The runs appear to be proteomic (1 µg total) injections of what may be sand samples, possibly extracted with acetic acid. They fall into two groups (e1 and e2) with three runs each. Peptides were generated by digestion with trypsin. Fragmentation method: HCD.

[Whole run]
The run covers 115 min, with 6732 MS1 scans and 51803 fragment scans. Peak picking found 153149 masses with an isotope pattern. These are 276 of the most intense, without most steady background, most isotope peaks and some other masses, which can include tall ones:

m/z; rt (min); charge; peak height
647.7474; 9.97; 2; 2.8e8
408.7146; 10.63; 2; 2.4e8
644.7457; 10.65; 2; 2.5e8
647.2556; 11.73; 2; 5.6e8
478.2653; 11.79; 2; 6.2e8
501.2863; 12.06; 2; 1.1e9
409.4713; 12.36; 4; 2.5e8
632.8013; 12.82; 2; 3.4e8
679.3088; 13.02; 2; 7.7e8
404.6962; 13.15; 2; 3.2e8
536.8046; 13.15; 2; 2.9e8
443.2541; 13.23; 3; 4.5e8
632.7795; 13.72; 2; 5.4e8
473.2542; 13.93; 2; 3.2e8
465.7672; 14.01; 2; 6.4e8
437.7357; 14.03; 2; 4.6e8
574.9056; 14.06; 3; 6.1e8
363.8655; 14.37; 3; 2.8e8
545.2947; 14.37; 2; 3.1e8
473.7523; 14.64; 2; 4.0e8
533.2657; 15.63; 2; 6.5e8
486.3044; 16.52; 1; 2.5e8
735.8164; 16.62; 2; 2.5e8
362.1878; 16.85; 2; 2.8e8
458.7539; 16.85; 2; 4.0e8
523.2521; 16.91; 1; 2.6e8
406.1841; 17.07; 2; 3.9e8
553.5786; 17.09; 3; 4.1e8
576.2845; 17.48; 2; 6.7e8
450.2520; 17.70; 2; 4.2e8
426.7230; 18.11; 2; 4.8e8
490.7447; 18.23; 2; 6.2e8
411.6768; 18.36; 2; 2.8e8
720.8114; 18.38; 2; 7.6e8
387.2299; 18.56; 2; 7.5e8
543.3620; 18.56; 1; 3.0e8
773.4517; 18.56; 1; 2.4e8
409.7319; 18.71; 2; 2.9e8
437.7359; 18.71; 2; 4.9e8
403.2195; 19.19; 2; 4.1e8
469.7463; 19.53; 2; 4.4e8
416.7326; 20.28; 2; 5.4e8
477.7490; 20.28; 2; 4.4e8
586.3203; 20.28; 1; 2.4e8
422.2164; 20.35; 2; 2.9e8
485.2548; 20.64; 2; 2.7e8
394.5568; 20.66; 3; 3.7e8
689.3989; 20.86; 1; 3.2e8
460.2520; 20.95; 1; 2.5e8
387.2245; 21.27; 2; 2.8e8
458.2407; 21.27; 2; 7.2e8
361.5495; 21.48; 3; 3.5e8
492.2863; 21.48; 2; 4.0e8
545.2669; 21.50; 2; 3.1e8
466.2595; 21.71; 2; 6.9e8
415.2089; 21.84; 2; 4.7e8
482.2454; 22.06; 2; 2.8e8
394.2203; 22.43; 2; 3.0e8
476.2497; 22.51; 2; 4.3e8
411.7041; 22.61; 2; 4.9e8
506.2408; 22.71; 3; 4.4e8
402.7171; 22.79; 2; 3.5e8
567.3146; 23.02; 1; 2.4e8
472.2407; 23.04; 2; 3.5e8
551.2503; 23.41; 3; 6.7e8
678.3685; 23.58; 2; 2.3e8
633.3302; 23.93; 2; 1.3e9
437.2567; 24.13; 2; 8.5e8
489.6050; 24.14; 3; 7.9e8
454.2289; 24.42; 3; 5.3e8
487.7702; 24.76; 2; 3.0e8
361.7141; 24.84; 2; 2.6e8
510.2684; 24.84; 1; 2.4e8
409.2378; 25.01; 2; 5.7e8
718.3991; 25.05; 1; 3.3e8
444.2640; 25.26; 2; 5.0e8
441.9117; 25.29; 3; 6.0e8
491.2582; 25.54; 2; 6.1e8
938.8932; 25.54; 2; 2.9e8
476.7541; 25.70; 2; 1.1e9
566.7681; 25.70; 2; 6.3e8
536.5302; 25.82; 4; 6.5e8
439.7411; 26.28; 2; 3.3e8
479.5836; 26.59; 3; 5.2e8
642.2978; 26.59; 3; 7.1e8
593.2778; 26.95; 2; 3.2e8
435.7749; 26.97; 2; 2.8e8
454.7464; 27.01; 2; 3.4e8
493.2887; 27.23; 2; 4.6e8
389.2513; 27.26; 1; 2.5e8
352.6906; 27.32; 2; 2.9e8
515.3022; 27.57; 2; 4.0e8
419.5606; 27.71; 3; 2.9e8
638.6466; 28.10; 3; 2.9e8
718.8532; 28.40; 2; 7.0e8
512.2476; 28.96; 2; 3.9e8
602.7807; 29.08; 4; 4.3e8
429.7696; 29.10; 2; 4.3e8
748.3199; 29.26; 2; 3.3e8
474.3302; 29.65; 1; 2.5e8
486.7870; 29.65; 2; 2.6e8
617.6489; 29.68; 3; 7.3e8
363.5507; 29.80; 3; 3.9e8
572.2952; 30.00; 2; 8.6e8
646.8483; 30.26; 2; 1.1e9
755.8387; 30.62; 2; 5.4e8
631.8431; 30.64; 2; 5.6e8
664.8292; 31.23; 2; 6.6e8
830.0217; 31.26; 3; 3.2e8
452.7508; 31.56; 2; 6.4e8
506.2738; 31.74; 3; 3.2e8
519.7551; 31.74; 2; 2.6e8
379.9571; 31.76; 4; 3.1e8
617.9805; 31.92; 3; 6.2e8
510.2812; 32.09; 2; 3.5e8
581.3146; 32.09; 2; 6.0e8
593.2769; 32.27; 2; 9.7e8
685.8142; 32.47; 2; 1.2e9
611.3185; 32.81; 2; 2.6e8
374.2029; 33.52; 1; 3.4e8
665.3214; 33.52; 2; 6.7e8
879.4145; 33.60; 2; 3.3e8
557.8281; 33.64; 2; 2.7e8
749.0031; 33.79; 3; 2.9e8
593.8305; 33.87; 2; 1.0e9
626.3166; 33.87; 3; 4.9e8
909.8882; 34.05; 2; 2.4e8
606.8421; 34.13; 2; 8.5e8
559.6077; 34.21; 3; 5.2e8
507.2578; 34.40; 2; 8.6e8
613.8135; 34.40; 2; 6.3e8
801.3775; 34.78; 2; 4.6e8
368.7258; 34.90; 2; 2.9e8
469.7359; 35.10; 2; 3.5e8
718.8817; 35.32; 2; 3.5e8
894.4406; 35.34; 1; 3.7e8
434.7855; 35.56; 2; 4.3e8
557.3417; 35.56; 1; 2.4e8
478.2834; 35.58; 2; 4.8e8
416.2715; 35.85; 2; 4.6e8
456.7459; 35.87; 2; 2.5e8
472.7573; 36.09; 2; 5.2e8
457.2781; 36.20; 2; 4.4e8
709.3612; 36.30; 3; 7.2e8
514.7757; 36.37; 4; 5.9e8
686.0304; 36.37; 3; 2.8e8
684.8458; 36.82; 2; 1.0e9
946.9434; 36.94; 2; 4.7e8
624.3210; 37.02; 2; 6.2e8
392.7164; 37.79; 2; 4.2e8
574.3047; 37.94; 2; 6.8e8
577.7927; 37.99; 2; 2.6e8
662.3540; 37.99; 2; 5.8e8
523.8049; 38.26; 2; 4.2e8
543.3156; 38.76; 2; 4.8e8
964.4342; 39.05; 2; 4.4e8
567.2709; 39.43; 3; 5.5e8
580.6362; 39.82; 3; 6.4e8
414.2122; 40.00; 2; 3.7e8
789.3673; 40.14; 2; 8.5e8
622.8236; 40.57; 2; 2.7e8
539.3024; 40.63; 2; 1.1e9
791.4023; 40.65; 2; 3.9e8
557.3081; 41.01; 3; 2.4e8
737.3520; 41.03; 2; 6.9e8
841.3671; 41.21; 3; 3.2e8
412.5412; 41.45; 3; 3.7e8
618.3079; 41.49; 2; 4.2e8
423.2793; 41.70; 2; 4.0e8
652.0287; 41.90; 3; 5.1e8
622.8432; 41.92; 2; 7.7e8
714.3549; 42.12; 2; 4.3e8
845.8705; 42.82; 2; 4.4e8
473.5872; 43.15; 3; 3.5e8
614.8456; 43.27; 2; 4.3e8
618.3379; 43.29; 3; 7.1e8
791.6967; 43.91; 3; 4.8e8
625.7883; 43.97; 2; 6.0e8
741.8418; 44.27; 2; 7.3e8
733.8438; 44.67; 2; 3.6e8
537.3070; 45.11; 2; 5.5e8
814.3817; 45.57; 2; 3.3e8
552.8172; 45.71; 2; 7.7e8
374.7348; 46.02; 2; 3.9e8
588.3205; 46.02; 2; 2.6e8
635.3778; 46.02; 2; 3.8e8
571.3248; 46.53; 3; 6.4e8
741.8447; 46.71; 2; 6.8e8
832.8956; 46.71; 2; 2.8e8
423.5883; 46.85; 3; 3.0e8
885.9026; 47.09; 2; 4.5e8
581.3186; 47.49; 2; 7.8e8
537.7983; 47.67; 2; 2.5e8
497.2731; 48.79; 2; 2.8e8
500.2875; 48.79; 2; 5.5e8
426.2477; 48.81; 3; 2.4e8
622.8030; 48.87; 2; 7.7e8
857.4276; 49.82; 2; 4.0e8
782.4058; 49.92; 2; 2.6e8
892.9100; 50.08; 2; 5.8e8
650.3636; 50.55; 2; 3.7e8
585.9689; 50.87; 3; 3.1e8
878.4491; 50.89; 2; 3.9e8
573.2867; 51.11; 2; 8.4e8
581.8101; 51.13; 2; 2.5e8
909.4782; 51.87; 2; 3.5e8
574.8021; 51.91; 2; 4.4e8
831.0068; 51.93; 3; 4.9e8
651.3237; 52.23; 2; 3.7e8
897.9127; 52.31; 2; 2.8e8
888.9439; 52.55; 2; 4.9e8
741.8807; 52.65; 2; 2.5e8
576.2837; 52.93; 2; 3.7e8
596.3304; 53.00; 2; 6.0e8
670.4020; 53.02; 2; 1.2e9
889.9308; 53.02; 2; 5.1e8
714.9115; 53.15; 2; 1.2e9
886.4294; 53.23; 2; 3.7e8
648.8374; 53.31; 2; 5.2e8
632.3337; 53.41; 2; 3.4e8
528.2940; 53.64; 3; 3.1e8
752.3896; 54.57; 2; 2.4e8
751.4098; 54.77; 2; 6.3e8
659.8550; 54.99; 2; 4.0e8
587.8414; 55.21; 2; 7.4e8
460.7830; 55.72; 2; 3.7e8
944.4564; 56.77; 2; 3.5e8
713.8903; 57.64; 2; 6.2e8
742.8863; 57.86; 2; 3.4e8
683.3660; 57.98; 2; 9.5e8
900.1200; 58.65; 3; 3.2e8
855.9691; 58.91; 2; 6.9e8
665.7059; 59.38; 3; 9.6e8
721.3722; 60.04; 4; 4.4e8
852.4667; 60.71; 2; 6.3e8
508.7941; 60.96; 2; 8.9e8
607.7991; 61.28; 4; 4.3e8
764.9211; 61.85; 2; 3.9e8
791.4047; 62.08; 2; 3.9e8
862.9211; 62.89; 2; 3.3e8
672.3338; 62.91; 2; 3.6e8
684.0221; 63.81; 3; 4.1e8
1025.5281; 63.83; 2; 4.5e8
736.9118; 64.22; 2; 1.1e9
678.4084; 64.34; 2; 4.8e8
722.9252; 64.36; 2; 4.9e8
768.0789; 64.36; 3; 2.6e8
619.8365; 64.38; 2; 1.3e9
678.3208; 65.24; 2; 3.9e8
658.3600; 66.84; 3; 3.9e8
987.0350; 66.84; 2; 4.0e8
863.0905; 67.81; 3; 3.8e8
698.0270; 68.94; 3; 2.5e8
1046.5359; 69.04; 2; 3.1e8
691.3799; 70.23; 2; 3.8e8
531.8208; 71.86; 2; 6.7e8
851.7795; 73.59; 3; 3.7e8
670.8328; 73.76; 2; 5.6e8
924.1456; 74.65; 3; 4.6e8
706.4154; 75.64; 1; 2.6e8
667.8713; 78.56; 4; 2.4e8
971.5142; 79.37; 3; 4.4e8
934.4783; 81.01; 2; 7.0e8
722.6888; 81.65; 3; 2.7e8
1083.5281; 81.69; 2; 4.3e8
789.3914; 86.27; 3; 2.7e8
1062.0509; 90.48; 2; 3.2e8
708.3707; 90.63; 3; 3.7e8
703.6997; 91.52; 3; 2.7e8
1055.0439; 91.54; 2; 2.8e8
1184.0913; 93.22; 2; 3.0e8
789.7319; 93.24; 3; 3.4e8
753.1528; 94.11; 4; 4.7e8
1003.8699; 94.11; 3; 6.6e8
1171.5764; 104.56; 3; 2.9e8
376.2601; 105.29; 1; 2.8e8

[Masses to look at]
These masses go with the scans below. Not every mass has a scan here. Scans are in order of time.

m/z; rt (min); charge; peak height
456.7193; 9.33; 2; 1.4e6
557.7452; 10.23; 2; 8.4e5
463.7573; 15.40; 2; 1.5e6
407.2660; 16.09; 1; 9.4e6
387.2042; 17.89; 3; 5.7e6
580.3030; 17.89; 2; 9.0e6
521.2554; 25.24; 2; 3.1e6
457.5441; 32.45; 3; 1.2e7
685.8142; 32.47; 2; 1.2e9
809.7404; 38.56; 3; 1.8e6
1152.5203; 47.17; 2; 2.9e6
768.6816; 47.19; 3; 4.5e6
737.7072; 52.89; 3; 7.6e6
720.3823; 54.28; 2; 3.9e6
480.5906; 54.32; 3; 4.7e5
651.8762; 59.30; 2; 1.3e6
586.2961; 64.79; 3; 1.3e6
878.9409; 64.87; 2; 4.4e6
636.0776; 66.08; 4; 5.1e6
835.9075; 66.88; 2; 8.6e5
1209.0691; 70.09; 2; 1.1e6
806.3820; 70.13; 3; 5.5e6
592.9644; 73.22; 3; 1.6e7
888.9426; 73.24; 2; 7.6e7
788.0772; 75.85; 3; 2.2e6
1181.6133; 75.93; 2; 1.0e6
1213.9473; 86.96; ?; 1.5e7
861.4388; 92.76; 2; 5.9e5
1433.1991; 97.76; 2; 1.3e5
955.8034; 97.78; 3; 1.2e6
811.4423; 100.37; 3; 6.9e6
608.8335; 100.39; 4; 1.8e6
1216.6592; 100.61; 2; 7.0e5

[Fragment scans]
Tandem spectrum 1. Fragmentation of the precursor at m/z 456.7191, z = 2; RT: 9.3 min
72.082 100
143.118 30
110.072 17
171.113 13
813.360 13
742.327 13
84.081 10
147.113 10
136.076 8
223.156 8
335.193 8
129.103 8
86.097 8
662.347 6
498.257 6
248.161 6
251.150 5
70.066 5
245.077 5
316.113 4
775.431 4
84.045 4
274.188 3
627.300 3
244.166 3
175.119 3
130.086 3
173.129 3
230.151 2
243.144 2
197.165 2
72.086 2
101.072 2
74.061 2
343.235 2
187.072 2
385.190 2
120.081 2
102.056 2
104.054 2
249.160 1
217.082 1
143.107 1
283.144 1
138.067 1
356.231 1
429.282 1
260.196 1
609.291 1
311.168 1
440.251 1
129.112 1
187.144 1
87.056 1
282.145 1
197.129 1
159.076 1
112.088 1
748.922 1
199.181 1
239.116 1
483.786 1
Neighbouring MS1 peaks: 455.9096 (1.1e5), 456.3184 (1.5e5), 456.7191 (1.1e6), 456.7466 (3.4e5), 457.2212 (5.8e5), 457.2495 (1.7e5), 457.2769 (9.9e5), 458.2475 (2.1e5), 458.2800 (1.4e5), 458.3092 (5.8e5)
Proposed sequence: VADEYSTK
ID confidence: 99%
Alternatives: none
Peak labels:
72.082  imm V
74.061  imm T
84.045  imm E-H2O
84.081  imm K-NH3
102.056  imm E
129.103  y(1)-H2O
130.086  y(1)-NH3
136.076  imm Y
143.118  a(2)
147.113  y(1)
159.076  int AD-CO
171.113  b(2)
187.072  int AD
217.082  int DE-CO
230.151  y(2)-H2O
245.077  int DE
248.161  y(2)
316.113  int ADE
335.193  y(3)
498.257  y(4)
609.291  y(5)-H2O
627.300  y(5)
742.327  y(6)
813.360  y(7)

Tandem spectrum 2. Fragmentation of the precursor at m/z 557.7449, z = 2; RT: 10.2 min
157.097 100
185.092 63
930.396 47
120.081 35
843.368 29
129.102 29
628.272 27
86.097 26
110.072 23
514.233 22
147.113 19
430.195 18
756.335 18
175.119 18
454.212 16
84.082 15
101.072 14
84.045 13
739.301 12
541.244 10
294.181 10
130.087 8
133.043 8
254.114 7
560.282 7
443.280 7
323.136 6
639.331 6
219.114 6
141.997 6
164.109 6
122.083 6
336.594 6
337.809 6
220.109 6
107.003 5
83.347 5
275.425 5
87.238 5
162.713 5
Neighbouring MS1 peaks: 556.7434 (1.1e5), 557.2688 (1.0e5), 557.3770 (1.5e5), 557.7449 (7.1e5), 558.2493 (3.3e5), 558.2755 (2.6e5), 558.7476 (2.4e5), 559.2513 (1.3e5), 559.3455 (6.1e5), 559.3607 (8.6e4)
Proposed sequence: SPSSQSSC[+57.0215]FK
ID confidence: 99%
Alternatives: none
Peak labels:
84.045  imm Q-NH3
84.082  imm K-NH3
101.072  imm Q
120.081  imm F
129.102  y(1)-H2O
130.087  y(1)-NH3
133.043  imm C(cam)
147.113  y(1)
157.097  a(2)
185.092  b(2)
254.114  b(3)-H2O
294.181  y(2)
454.212  y(3)
514.233  y(9) 2+
541.244  y(4)
628.272  y(5)
739.301  y(6)-NH3
756.335  y(6)
843.368  y(7)
930.396  y(8)

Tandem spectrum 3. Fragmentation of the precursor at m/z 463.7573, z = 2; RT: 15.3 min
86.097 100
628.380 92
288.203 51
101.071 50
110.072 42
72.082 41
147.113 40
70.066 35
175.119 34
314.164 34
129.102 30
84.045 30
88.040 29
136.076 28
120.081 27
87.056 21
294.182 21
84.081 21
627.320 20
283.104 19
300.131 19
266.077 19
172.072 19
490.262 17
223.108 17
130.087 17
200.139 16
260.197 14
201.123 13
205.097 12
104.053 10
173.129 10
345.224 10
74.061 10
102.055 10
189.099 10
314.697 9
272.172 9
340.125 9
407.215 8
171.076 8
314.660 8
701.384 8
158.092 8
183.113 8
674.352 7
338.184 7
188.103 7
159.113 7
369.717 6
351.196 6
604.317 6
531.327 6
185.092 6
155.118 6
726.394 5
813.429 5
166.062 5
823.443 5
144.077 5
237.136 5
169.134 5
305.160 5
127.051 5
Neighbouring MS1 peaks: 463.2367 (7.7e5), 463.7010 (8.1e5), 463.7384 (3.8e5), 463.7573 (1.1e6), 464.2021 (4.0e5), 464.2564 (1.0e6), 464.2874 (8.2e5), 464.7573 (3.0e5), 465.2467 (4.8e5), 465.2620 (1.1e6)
Proposed sequence: LSVHSDLR
ID confidence: 99%
Alternatives: none
Peak labels:
72.082  imm V
86.097  imm L/I
88.040  imm D
110.072  imm H
158.092  y(1)-NH3
173.129  a(2)
175.119  y(1)
183.113  b(2)-H2O
201.123  b(2)
288.203  y(2)
305.160  y(5)-H2O 2+
314.164  y(5) 2+
340.125  int HSD
407.215  y(7) 2+
490.262  y(4)
627.320  y(5)
726.394  y(6)
813.429  y(7)

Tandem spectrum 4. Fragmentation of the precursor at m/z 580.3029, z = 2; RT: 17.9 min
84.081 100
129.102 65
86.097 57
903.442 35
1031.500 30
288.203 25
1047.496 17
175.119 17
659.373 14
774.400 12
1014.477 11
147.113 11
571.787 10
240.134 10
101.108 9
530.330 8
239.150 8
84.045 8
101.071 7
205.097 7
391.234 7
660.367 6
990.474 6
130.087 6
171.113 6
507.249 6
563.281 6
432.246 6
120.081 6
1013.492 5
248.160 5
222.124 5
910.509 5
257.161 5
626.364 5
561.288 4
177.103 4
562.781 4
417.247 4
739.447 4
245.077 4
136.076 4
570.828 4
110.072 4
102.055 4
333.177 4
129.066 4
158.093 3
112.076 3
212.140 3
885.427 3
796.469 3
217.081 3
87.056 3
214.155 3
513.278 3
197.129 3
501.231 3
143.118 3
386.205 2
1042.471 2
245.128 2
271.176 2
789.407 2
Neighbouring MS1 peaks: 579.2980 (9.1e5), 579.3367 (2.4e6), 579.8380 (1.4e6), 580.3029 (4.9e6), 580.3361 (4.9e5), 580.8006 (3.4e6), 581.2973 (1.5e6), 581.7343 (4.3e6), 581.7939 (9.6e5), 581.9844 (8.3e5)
Proposed sequence: KQEDELEIR
ID confidence: 99%
Alternatives: none
Peak labels:
84.045  imm E-H2O
84.081  imm K-NH3
86.097  imm L/I
101.071  imm Q
101.108  a(1)
102.055  imm E
158.093  y(1)-NH3
175.119  y(1)
217.081  int ED-CO
239.150  b(2)-H2O
240.134  b(2)-NH3
245.077  int ED
257.161  b(2)
271.176  y(2)-NH3
288.203  y(2)
386.205  b(3)
417.247  y(3)
501.231  b(4)
507.249  y(8)-H2O 2+
530.330  y(4)
571.787  precursor-NH3 2+
659.373  y(5)
774.400  y(6)
885.427  y(7)-H2O
903.442  y(7)
1013.492  y(8)-H2O
1014.477  y(8)-NH3
1031.500  y(8)
Likely co-fragmented peptide: IGGGSEVEVGEK, charge 2, m/z 580.79; its peaks: y(1) 147.113, b(2) 171.113, y(3) 333.177, y(4) 432.246, y(5) 561.288, y(10) 990.474, y(11) 1047.496

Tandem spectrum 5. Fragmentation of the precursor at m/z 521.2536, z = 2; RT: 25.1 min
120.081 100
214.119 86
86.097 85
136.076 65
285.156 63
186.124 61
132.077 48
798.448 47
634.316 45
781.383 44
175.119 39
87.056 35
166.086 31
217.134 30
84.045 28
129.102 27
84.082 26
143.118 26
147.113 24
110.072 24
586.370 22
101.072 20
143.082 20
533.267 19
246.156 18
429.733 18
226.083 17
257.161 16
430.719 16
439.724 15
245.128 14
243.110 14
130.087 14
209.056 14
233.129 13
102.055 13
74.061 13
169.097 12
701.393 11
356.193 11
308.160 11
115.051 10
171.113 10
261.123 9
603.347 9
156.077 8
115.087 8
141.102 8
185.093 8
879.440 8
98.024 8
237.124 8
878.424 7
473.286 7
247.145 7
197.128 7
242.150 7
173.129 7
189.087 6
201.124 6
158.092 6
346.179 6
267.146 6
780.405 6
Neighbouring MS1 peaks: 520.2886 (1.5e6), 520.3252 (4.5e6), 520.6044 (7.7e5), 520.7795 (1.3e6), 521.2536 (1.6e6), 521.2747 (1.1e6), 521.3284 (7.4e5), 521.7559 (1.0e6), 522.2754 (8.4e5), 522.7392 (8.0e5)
Proposed sequence: YPFTSAEAR
ID confidence: 99%
Alternatives: none
Peak labels:
74.061  imm T
84.045  imm E-H2O
102.055  imm E
120.081  imm F
136.076  imm Y
158.092  y(1)-NH3
175.119  y(1)
233.129  a(2)
243.110  b(2)-H2O
246.156  y(2)
261.123  b(2)
346.179  int PFT
430.719  y(8)-H2O 2+
439.724  y(8) 2+
533.267  y(5)
634.316  y(6)
781.383  y(7)

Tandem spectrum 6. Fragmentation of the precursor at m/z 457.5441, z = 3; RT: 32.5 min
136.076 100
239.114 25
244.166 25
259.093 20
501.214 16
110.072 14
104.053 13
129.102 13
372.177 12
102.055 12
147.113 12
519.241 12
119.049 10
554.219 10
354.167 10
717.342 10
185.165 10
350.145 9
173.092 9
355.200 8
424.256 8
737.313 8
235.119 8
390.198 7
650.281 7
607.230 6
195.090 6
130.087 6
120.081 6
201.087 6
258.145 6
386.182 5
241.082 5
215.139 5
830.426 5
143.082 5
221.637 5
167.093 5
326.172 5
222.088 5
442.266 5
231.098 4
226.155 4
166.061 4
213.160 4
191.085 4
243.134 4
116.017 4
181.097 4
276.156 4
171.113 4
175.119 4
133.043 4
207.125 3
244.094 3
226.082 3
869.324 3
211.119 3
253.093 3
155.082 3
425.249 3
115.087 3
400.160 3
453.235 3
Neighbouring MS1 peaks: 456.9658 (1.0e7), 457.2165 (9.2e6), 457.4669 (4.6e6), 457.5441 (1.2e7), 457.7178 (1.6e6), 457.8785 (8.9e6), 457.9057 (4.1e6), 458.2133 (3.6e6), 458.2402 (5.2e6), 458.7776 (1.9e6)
Proposed sequence: EEIVYSMENEK
ID confidence: 99%
Alternatives: none
Peak labels:
102.055  a(1)
104.053  imm M
129.102  y(1)-H2O
130.087  y(1)-NH3
136.076  imm Y
147.113  y(1)
185.165  int IV-CO
213.160  int IV
215.139  int EI-CO
226.082  int EN-H2O
231.098  a(2)
241.082  b(2)-H2O
243.134  int EI
244.094  int EN
258.145  y(2)-H2O
259.093  b(2)
276.156  y(2)
354.167  b(3)-H2O
372.177  b(3)
390.198  y(3)
453.235  b(4)-H2O
519.241  y(4)
650.281  y(5)
737.313  y(6)

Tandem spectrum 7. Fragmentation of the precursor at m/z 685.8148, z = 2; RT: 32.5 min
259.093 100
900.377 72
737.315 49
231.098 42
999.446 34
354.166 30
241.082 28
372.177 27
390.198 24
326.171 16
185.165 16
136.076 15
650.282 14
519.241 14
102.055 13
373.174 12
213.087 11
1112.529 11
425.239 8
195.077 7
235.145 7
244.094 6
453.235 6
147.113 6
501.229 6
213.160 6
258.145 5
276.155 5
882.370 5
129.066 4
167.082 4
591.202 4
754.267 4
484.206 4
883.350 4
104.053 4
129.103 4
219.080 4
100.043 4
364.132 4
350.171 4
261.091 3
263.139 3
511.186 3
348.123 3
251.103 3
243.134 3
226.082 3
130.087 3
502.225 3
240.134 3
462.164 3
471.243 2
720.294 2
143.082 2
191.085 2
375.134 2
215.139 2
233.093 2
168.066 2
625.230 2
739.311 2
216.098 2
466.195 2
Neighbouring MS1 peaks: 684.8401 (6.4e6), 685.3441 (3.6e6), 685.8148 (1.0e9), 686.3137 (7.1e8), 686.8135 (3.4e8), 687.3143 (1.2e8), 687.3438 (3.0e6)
Same neutral mass as scan 6, in a different charge state and at about the same time. Shared peaks include scan 6's b(2), b(3), y(1), y(2), y(3), y(4), y(5) and y(6).
Proposed sequence: EEIVYSMENEK
ID confidence: 99%
Alternatives: none
Peak labels:
102.055  a(1)
104.053  imm M
129.103  y(1)-H2O
130.087  y(1)-NH3
136.076  imm Y
147.113  y(1)
185.165  int IV-CO
191.085  int SM-CO
213.160  int IV
215.139  int EI-CO
216.098  int EN-CO
219.080  int SM
226.082  int EN-H2O
231.098  a(2)
233.093  int YS-H2O
235.145  int VY-CO
241.082  b(2)-H2O
243.134  int EI
244.094  int EN
251.103  int YS
258.145  y(2)-H2O
259.093  b(2)
261.091  int ME
263.139  int VY
276.155  y(2)
348.123  int SME
350.171  int VYS
354.166  b(3)-H2O
372.177  b(3)
373.174  y(3)-NH3
375.134  int MEN
390.198  y(3)
453.235  b(4)-H2O
462.164  int SMEN
471.243  b(4)
501.229  y(4)-H2O
511.186  int YSME
519.241  y(4)
650.282  y(5)
720.294  y(6)-NH3
737.315  y(6)
882.370  y(7)-H2O
883.350  y(7)-NH3
900.377  y(7)
999.446  y(8)
1112.529  y(9)

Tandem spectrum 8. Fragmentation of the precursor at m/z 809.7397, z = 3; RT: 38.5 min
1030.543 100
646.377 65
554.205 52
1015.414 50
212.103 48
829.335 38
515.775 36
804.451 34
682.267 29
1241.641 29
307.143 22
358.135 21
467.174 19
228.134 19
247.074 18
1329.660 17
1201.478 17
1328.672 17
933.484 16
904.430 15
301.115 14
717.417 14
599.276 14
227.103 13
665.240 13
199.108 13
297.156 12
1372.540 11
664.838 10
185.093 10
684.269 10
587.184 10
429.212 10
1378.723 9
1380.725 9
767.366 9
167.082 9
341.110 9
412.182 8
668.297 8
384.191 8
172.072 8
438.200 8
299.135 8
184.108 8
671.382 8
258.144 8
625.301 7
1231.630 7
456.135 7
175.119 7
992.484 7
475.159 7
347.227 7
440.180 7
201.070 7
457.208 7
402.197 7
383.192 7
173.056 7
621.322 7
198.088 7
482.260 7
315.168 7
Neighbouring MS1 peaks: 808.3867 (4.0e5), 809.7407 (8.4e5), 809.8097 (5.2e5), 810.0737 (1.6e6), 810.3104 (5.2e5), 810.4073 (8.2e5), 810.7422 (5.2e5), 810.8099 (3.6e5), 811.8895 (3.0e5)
Proposed sequence: DGQGVAASVQSVSPNPESAPTTTVK
ID confidence: 99%
Alternatives: none
Peak labels:
167.082  int SP-H2O
173.056  b(2)
184.108  int PN-CO
185.093  int SP
199.108  int PT
212.103  int PN
227.103  int PE
228.134  int VQ
258.144  int ASV
297.156  int SVQ-H2O
299.135  int SPN
301.115  b(3)
315.168  int SVQ
341.110  b(4)-NH3
347.227  y(3)
358.135  b(4)
402.197  int SVQS
429.212  a(5)
438.200  int PNPE
440.180  b(5)-NH3
457.208  b(5)
515.775  y(10) 2+
599.276  b(7)
621.322  y(12) 2+
646.377  y(6)
664.838  y(13) 2+
668.297  b(8)-H2O
717.417  y(7)
767.366  b(9)-H2O
804.451  y(8)
933.484  y(9)
1030.543  y(10)
1241.641  y(12)
1328.672  y(13)

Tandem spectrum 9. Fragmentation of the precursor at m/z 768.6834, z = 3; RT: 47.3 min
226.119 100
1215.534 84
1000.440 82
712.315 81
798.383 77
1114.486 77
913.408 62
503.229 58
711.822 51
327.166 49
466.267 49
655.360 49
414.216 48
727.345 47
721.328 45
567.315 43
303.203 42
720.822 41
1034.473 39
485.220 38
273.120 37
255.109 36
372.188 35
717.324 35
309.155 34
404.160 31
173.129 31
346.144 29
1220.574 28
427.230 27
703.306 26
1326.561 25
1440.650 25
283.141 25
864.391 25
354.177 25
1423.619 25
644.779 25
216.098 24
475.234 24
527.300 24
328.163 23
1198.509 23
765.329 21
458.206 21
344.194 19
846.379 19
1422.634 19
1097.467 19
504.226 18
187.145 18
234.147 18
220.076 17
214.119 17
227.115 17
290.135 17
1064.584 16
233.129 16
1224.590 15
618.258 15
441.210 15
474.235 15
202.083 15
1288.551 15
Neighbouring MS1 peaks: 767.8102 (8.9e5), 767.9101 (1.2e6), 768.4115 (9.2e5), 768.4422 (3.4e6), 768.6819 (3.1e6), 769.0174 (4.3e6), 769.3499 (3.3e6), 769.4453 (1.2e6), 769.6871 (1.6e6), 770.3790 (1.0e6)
Proposed sequence: VGGSAMVDFPQTNSDAC[+57.0215]TYGVK
ID confidence: 99%
Alternatives: none
Peak labels:
202.083  int NS
214.119  b(3)
216.098  int TN
226.119  int PQ
273.120  int GGSA
283.141  b(4)-H2O
303.203  y(3)
309.155  int PQT-H2O
327.166  int PQT
344.194  a(5)
346.144  int MVD
354.177  b(5)-H2O
372.188  b(5)
441.210  int PQTN
466.267  y(4)
474.235  int FPQT
475.234  a(6)
485.220  b(6)-H2O
503.229  b(6)
567.315  y(5)
711.822  y(13)-H2O 2+
712.315  y(13)-NH3 2+
717.324  b(8)
720.822  y(13) 2+
721.328  y(13) 2+ iso1
727.345  y(6)
798.383  y(7)
846.379  b(9)-H2O
864.391  b(9)
913.408  y(8)
1000.440  y(9)
1097.467  y(10)-NH3
1114.486  y(10)
1198.509  y(11)-NH3
1215.534  y(11)
1326.561  y(12)-NH3
1422.634  y(13)-H2O
1423.619  y(13)-NH3
1440.650  y(13)

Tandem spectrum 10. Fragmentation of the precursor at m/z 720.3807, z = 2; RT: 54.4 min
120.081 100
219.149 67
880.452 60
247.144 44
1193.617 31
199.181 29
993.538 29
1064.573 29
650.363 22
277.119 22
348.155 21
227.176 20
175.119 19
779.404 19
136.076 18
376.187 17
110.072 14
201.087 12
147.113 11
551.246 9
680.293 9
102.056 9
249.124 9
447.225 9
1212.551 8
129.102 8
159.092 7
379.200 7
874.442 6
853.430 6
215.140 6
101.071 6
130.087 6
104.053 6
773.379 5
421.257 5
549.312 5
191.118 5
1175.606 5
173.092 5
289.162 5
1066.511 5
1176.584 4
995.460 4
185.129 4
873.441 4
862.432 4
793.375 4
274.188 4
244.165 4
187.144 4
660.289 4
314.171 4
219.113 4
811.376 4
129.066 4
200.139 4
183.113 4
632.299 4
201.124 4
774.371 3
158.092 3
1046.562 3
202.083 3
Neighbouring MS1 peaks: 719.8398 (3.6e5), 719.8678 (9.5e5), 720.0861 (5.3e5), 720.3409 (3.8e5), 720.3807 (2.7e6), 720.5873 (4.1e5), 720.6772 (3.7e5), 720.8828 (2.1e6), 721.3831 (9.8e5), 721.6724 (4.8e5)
Proposed sequence: VFEALTETQFVR
ID confidence: 99%
Alternatives: none
Peak labels:
101.071  imm Q
102.056  imm E
120.081  imm F
158.092  y(1)-NH3
173.092  int EA-CO
175.119  y(1)
185.129  int AL
187.144  int LT-CO
201.087  int EA
215.140  int LT
219.149  a(2)
247.144  b(2)
249.124  int FE-CO
274.188  y(2)
277.119  int FE
314.171  int EAL
348.155  int FEA
376.187  b(3)
421.257  y(3)
447.225  b(4)
549.312  y(4)
650.363  y(5)
779.404  y(6)
873.441  b(8)-H2O
880.452  y(7)
993.538  y(8)
1046.562  y(9)-H2O
1064.573  y(9)
1175.606  y(10)-H2O
1176.584  y(10)-NH3
1193.617  y(10)

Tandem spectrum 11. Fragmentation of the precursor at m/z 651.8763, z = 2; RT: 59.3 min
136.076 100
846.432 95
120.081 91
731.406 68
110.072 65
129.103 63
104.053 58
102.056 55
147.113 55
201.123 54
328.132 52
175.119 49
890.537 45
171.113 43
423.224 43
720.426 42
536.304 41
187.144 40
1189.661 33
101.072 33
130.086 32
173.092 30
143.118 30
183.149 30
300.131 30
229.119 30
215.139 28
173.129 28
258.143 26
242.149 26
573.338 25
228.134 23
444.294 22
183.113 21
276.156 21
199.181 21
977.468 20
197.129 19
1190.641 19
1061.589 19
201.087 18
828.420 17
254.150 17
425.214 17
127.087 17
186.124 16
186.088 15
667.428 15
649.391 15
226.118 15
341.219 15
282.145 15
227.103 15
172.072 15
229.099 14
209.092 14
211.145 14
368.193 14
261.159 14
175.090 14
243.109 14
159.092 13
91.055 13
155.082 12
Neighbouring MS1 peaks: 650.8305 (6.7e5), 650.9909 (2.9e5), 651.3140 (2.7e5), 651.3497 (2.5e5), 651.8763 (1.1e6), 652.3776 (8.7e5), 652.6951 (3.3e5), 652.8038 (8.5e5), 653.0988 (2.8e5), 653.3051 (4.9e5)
Proposed sequence: IGGGQGIAILFEK
ID confidence: 99%
Alternatives: none
Peak labels:
101.072  imm Q
102.056  imm E
120.081  imm F
129.103  y(1)-H2O
130.086  y(1)-NH3
143.118  a(2)
147.113  y(1)
171.113  b(2)
172.072  int GGG
228.134  b(3)
242.149  int GIA
243.109  int GGQ
258.143  y(2)-H2O
276.156  y(2)
300.131  int GGGQ
423.224  y(3)
536.304  y(4)
649.391  y(5)
720.426  y(6)
890.537  y(8)
1189.661  y(12)

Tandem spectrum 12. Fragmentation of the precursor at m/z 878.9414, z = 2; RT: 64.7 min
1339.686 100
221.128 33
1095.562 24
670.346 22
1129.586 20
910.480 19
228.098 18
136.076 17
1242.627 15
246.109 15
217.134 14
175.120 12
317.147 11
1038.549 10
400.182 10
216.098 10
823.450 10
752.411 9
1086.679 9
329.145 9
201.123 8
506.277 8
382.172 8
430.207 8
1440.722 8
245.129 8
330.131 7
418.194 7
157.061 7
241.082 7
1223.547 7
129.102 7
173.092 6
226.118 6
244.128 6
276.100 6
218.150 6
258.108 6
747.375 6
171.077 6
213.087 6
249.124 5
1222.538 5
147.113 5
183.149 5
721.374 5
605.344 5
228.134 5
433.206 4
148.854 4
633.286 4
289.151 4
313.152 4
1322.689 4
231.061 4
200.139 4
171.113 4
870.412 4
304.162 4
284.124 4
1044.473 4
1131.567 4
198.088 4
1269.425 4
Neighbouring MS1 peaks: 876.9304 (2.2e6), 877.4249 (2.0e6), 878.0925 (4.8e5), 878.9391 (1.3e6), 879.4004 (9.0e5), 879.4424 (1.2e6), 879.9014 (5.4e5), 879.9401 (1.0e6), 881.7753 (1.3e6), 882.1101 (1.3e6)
Proposed sequence: SSAATPFGQSAFVSMLR
ID confidence: 99%
Alternatives: none
Peak labels:
157.061  b(2)-H2O
173.092  int AT
175.120  y(1)
198.088  int QS-H2O
216.098  int QS
217.134  int PF-CO
226.118  int AAT-H2O
228.098  b(3)-H2O
244.128  int AAT
245.129  int PF
246.109  b(3)
289.151  a(4)
317.147  b(4)
400.182  b(5)-H2O
418.194  b(5)
430.207  int PFGQ
506.277  y(4)
605.344  y(5)
670.346  y(12) 2+
752.411  y(6)
823.450  y(7)
910.480  y(8)
1038.549  y(9)
1095.562  y(10)
1242.627  y(11)
1339.686  y(12)
1440.722  y(13)

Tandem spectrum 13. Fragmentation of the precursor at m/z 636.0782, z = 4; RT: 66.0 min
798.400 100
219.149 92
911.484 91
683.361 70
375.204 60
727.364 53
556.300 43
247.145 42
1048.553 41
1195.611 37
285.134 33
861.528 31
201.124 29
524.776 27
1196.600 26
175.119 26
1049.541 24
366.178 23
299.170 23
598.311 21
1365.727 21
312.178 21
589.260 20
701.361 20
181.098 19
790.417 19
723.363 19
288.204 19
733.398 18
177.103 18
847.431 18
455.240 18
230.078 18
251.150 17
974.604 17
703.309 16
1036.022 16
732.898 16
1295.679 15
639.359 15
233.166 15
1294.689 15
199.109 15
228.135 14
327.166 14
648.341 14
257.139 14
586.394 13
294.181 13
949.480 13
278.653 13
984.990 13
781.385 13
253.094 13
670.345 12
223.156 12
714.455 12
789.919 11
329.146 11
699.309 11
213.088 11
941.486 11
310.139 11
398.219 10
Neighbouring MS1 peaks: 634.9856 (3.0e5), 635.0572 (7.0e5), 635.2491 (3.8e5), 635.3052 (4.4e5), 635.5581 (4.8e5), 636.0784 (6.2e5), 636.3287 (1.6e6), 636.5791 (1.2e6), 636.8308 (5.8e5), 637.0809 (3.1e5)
Proposed sequence: FVQPTAGFDNVAVFHLAGNPFHR
ID confidence: 99%
Alternatives: none
Peak labels:
175.119  y(1)
181.098  int PT-H2O
199.109  int PT
219.149  a(2)
223.156  int HL-CO
228.135  int VQ
230.078  int DN
247.145  b(2)
251.150  int HL
257.139  int FH-CO
278.653  y(4) 2+
285.134  int FH
312.178  y(2)
327.166  y(5)-NH3 2+
329.146  int DNV
375.204  b(3)
398.219  int FHL
455.240  int AVFH
524.776  y(9) 2+
556.300  y(4)
589.260  int PTAGFD
598.311  y(10) 2+
670.345  y(5)
683.361  y(12) 2+
701.361  b(7)
727.364  y(6)
732.898  y(13) 2+
733.398  y(13) 2+ iso1
781.385  y(7)-NH3
789.919  y(14) 2+
790.417  y(14) 2+ iso1
798.400  y(7)
847.431  y(15) 2+
911.484  y(8)
949.480  y(17) 2+
984.990  y(18) 2+
1048.553  y(9)
1195.611  y(10)
1294.689  y(11)
1365.727  y(12)

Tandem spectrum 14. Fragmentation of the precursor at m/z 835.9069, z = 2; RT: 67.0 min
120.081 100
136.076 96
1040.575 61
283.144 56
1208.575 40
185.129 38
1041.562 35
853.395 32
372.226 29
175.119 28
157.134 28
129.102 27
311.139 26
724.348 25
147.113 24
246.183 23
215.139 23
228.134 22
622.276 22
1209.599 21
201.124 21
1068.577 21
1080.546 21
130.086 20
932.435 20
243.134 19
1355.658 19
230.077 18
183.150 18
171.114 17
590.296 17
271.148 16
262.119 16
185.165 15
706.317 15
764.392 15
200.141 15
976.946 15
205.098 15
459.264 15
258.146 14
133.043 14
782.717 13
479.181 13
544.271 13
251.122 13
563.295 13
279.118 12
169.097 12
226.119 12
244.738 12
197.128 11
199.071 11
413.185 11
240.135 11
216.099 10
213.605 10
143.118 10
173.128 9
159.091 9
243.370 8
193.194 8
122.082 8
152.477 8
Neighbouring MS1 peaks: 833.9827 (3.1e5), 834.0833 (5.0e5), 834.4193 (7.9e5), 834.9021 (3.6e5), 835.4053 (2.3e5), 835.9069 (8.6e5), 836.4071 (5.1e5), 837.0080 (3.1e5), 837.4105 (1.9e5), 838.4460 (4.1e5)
Proposed sequence: LAMFGANIESFEDVK
ID confidence: 85%
Alternatives: none
Peak labels:
120.081  imm F
129.102  y(1)-H2O
130.086  y(1)-NH3
147.113  y(1)
157.134  a(2)
185.129  b(2)
246.183  y(2)
479.181  int SFED
724.348  y(6)
853.395  y(7)
1208.575  y(11)
1355.658  y(12)

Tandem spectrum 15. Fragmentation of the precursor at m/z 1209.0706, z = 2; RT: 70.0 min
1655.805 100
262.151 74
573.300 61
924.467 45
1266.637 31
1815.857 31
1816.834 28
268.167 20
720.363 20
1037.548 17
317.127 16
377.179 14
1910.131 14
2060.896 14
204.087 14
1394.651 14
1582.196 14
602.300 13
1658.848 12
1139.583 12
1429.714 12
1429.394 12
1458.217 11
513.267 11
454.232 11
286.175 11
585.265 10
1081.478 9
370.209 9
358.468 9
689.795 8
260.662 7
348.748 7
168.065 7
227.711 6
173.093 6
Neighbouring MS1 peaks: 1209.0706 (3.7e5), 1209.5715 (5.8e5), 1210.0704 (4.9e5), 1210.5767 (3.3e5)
Proposed sequence: ATIANMC[+57.0215]PEYGATIGFFPVDSR
ID confidence: 99%
Alternatives: none
Peak labels:
173.093  b(2)
262.151  y(2)
268.167  b(3)-H2O
286.175  b(3)
317.127  int ANM
377.179  y(3)
454.232  b(5)-NH3
573.300  y(5)
585.265  b(6)-NH3
602.300  b(6)
720.363  y(6)
924.467  y(8)
1037.548  y(9)
1266.637  y(12)
1429.714  y(13)
1655.805  y(15)
1815.857  y(16)
2060.896  y(18)

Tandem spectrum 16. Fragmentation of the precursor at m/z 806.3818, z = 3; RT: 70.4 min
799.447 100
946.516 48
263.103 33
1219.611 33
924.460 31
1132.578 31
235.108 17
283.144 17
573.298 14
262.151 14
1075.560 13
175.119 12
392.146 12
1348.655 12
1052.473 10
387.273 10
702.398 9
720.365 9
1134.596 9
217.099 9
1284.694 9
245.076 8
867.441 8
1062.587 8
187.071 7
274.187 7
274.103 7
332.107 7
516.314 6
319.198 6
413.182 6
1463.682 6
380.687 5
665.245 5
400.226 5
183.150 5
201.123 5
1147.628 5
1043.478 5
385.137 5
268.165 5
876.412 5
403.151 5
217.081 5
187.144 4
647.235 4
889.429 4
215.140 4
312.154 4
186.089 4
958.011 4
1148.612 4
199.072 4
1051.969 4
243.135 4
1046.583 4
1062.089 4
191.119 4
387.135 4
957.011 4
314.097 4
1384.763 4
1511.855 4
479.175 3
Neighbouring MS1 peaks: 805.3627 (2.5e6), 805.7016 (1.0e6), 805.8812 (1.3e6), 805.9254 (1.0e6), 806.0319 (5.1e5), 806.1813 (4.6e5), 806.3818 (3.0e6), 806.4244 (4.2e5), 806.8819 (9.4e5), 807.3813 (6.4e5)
Same neutral mass as scan 15, at another charge and at about the same time. Recurring here: scan 15's y(2), y(5), y(6) and y(8).
Proposed sequence: ATIANMC[+57.0215]PEYGATIGFFPVDSR
ID confidence: 90%
Alternatives: none
Peak labels:
175.119  y(1)
262.151  y(2)
268.165  b(3)-H2O
573.298  y(5)
720.365  y(6)
867.441  y(7)
924.460  y(8)

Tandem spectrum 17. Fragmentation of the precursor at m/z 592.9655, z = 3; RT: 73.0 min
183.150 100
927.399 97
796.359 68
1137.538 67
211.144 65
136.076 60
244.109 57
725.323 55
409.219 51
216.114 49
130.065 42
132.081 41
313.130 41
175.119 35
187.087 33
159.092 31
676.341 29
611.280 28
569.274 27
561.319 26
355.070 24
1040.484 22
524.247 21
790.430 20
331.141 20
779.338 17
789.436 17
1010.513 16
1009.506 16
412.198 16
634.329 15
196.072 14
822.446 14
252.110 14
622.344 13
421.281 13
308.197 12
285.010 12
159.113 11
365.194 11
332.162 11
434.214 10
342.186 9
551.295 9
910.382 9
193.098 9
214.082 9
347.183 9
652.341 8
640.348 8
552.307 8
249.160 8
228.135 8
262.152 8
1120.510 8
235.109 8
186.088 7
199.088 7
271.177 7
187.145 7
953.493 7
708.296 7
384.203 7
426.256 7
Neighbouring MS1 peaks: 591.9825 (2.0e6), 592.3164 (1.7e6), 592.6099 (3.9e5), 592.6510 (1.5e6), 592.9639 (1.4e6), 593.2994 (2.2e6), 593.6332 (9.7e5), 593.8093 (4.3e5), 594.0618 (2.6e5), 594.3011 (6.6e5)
Proposed sequence: GWSVPLPIMANSDFSR
ID confidence: 99%
Alternatives: none
Peak labels:
159.092  imm W
175.119  y(1)
183.150  int PL-CO
186.088  int AN
211.144  int PL
216.114  a(2)
235.109  int FS
244.109  b(2)
262.152  y(2)
308.197  int PLP
313.130  b(3)-H2O
331.141  b(3)
342.186  int PIM
409.219  y(3)
412.198  b(4)-H2O
421.281  int PLPI
524.247  y(4)
569.274  y(10) 2+
611.280  y(5)
640.348  b(6)
708.296  y(6)-NH3
725.323  y(6)
779.338  y(7)-NH3
796.359  y(7)
910.382  y(8)-NH3
927.399  y(8)
1040.484  y(9)
1120.510  y(10)-NH3
1137.538  y(10)
Likely co-fragmented peptide: HNISVTLGYLDSWLR, charge 3, m/z 591.98; its peaks: b(2) 252.110, b(3) 365.194, b(5) 551.295, y(4) 561.319, b(6) 652.341, y(5) 676.341, b(8) 822.446, y(8) 1009.506

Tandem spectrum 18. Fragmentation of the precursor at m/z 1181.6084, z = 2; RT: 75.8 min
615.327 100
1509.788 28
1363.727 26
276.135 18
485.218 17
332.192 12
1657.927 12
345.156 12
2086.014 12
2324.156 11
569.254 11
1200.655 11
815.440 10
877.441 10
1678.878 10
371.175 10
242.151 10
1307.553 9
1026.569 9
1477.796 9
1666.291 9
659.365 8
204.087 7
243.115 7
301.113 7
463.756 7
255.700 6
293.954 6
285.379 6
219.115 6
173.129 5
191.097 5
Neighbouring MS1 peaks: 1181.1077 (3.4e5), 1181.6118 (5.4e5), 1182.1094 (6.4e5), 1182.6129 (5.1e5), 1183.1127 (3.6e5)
Proposed sequence: FQSISAFAPIC[+57.0215]NPITVPWGQK with an M+1 precursor
ID confidence: 90%
Alternatives: none
Peak labels:
276.135  b(2)
332.192  y(3)
345.156  b(3)-H2O
371.175  int PIC[+57.0215]
485.218  int PIC[+57.0215]N
615.327  y(5)
815.440  y(7)
1509.788  y(13)

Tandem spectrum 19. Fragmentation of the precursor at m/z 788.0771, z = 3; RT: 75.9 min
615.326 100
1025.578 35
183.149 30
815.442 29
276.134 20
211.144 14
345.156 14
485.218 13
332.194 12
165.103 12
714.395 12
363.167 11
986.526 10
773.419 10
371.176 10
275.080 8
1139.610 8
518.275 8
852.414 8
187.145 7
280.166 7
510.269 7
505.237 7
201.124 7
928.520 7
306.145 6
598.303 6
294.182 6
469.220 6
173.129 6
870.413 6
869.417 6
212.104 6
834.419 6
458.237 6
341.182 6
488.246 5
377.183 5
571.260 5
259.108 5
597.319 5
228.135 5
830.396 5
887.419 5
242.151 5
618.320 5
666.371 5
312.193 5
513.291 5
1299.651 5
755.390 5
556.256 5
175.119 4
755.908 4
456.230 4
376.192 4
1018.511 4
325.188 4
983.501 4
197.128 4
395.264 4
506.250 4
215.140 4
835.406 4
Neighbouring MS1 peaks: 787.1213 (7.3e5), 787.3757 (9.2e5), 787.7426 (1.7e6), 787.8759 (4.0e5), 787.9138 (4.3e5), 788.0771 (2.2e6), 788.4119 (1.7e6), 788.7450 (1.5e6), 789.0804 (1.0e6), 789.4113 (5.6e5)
Proposed sequence: FQSISAFAPIC[+57.0215]NPITVPWGQK with an M+1 precursor
ID confidence: 99%
Alternatives: none
Peak labels:
173.129  int SI-CO
183.149  int PI-CO
187.145  int IT-CO
197.128  int VP
201.124  int SI
211.144  int PI
212.104  int NP
215.140  int IT
259.108  b(2)-NH3
275.080  int C[+57.0215]N
276.134  b(2)
294.182  int PIT-H2O
306.145  int SAF
312.193  int PIT
325.188  int NPI
332.194  y(3)
345.156  b(3)-H2O
363.167  b(3)
371.176  int PIC[+57.0215]
377.183  int SAFA
458.237  b(4)-H2O
469.220  int PWGQ
485.218  int PIC[+57.0215]N
513.291  y(9) 2+
518.275  y(4)
598.303  y(5)-NH3
615.326  y(5)
714.395  y(6)
755.390  y(13) 2+
815.442  y(7)
834.419  b(8)-H2O
835.406  b(8)-NH3
852.414  b(8)
928.520  y(8)
1025.578  y(9)
1139.610  y(10)
1299.651  y(11)

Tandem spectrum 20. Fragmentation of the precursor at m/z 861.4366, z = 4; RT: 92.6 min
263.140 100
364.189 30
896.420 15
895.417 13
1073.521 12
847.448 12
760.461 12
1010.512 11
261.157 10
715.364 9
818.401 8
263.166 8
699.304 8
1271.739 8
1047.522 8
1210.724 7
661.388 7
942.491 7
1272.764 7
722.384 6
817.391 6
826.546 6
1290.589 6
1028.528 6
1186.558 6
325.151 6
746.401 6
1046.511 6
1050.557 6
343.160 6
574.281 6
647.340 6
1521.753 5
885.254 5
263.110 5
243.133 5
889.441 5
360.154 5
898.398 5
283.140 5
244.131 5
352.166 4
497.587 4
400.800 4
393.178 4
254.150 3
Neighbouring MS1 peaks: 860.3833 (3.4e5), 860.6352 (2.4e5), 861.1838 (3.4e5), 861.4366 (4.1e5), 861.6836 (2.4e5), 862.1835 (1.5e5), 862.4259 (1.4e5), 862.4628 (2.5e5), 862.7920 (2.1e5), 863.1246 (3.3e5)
Proposed sequence: unassigned

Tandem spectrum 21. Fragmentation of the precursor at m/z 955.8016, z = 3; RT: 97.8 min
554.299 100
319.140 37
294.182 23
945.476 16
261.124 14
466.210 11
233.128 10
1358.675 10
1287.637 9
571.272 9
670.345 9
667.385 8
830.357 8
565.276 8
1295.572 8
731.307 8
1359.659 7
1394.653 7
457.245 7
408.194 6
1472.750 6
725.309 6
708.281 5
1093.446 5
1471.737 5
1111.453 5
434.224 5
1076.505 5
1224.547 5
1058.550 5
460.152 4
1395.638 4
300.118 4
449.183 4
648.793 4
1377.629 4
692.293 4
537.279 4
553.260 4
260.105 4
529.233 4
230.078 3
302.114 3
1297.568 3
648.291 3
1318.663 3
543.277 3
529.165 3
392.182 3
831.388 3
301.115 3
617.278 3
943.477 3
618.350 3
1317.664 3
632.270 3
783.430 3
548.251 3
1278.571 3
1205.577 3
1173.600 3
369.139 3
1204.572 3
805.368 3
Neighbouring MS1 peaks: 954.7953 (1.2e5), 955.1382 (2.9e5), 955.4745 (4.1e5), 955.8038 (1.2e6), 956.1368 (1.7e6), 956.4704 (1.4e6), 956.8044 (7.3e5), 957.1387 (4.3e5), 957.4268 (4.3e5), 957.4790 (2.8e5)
Proposed sequence: NGFFVC[+57.0215]PSDSLAVIADNIDYIPYFK
ID confidence: 99%
Alternatives: none
Peak labels:
230.078  int DN
233.128  int PY-CO
260.105  int VC[+57.0215]
261.124  int PY
294.182  y(2)
300.118  int PSD
301.115  int ADN
302.114  b(3)-NH3
319.140  b(3)
392.182  int IDY
408.194  int PYF
449.183  b(4)-NH3
457.245  y(3)
460.152  int C[+57.0215]PSD
466.210  b(4)
537.279  y(4)-NH3
548.251  b(5)-NH3
554.299  y(4)
565.276  b(5)
571.272  int PSDSLA
667.385  y(5)
708.281  b(6)-NH3
725.309  b(6)
945.476  y(7)
1058.550  y(8)
1093.446  b(10)-H2O
1111.453  b(10)
1224.547  b(11)
1287.637  y(10)
1295.572  b(12)
1358.675  y(11)
1377.629  b(13)-NH3
1394.653  b(13)
1471.737  y(12)
1472.750  y(12) iso1

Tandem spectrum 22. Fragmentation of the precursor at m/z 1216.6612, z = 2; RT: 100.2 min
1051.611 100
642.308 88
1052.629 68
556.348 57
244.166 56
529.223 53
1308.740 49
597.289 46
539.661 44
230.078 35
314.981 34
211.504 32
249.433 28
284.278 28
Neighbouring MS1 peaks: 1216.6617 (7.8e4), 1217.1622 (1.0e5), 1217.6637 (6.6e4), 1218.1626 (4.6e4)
Proposed sequence: NDIDALIEQLQQPLDAVLAQPK
ID confidence: 90%
Alternatives: none
Peak labels:
230.078  b(2)
244.166  y(2)
529.223  b(5)
556.348  y(5)
642.308  b(6)
1051.611  y(10)

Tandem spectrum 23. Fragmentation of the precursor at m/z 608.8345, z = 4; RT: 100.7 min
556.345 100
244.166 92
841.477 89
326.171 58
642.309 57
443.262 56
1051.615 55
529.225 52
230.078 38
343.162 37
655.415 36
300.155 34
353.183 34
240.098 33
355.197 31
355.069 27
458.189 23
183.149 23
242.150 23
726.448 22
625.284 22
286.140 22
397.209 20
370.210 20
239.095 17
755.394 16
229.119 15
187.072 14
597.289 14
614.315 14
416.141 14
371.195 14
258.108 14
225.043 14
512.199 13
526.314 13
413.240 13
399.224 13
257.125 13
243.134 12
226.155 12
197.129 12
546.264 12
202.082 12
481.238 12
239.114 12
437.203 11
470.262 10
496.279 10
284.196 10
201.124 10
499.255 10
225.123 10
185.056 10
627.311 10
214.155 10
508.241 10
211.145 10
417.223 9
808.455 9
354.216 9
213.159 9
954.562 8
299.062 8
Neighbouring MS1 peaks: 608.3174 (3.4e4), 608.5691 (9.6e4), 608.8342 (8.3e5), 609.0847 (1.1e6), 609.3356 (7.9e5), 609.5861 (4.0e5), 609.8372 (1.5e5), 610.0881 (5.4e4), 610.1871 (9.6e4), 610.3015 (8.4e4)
The same neutral mass as scan 22, at another charge. The peaks in common include scan 22's b(2), b(5), b(6), y(2), y(5) and y(10).
Proposed sequence: NDIDALIEQLQQPLDAVLAQPK
ID confidence: 99%
Alternatives: none
Peak labels:
183.149  int PL-CO
187.072  int DA
201.124  int DI-CO
202.082  a(2)
211.145  int PL
213.159  int VL
214.155  int QL-CO
225.123  int IE-H2O
226.155  y(2)-H2O
229.119  int DI
230.078  b(2)
240.098  int EQ-H2O
242.150  int QL
243.134  int IE
244.166  y(2)
257.125  int QQ
258.108  int EQ
284.196  int AVL
286.140  int DAV
300.155  int IDA
326.171  int PLD
343.162  b(3)
353.183  int IEQ-H2O
354.216  y(3)-H2O
355.197  y(3)-NH3
370.210  int QLQ
371.195  int IEQ
397.209  int PLDA
399.224  int LDAV
413.240  int IDAL
443.262  y(4)
458.189  b(4)
496.279  int PLDAV
499.255  int EQLQ
512.199  b(5)-NH3
526.314  y(10) 2+
529.225  b(5)
556.345  y(5)
614.315  a(6)
625.284  b(6)-NH3
642.309  b(6)
655.415  y(6)
726.448  y(7)
755.394  b(7)
841.477  y(8)
954.562  y(9)
1051.615  y(10)

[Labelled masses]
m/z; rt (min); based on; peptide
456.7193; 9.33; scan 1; VADEYSTK
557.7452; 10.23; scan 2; SPSSQSSC[+57.0215]FK
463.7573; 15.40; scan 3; LSVHSDLR
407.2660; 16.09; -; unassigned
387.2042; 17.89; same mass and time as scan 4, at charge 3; KQEDELEIR
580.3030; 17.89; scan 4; KQEDELEIR
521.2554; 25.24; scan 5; YPFTSAEAR
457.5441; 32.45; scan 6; EEIVYSMENEK
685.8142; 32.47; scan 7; EEIVYSMENEK
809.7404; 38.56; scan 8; DGQGVAASVQSVSPNPESAPTTTVK
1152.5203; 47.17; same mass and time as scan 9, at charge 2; VGGSAMVDFPQTNSDAC[+57.0215]TYGVK
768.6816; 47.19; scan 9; VGGSAMVDFPQTNSDAC[+57.0215]TYGVK
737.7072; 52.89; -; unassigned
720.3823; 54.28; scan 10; VFEALTETQFVR
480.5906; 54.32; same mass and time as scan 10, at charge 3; VFEALTETQFVR
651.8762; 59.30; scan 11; IGGGQGIAILFEK
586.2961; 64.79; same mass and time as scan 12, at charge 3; SSAATPFGQSAFVSMLR
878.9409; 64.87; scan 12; SSAATPFGQSAFVSMLR
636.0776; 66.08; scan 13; FVQPTAGFDNVAVFHLAGNPFHR
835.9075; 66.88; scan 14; LAMFGANIESFEDVK
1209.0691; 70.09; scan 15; ATIANMC[+57.0215]PEYGATIGFFPVDSR
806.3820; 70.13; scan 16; ATIANMC[+57.0215]PEYGATIGFFPVDSR
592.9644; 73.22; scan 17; GWSVPLPIMANSDFSR
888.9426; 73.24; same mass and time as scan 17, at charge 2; GWSVPLPIMANSDFSR
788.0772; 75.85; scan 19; FQSISAFAPIC[+57.0215]NPITVPWGQK with an M+1 precursor
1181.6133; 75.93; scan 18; FQSISAFAPIC[+57.0215]NPITVPWGQK with an M+1 precursor
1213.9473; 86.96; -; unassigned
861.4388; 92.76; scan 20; unassigned
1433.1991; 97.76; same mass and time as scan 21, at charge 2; NGFFVC[+57.0215]PSDSLAVIADNIDYIPYFK
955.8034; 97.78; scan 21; NGFFVC[+57.0215]PSDSLAVIADNIDYIPYFK
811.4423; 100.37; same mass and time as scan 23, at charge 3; NDIDALIEQLQQPLDAVLAQPK
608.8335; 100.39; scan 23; NDIDALIEQLQQPLDAVLAQPK
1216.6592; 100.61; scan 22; NDIDALIEQLQQPLDAVLAQPK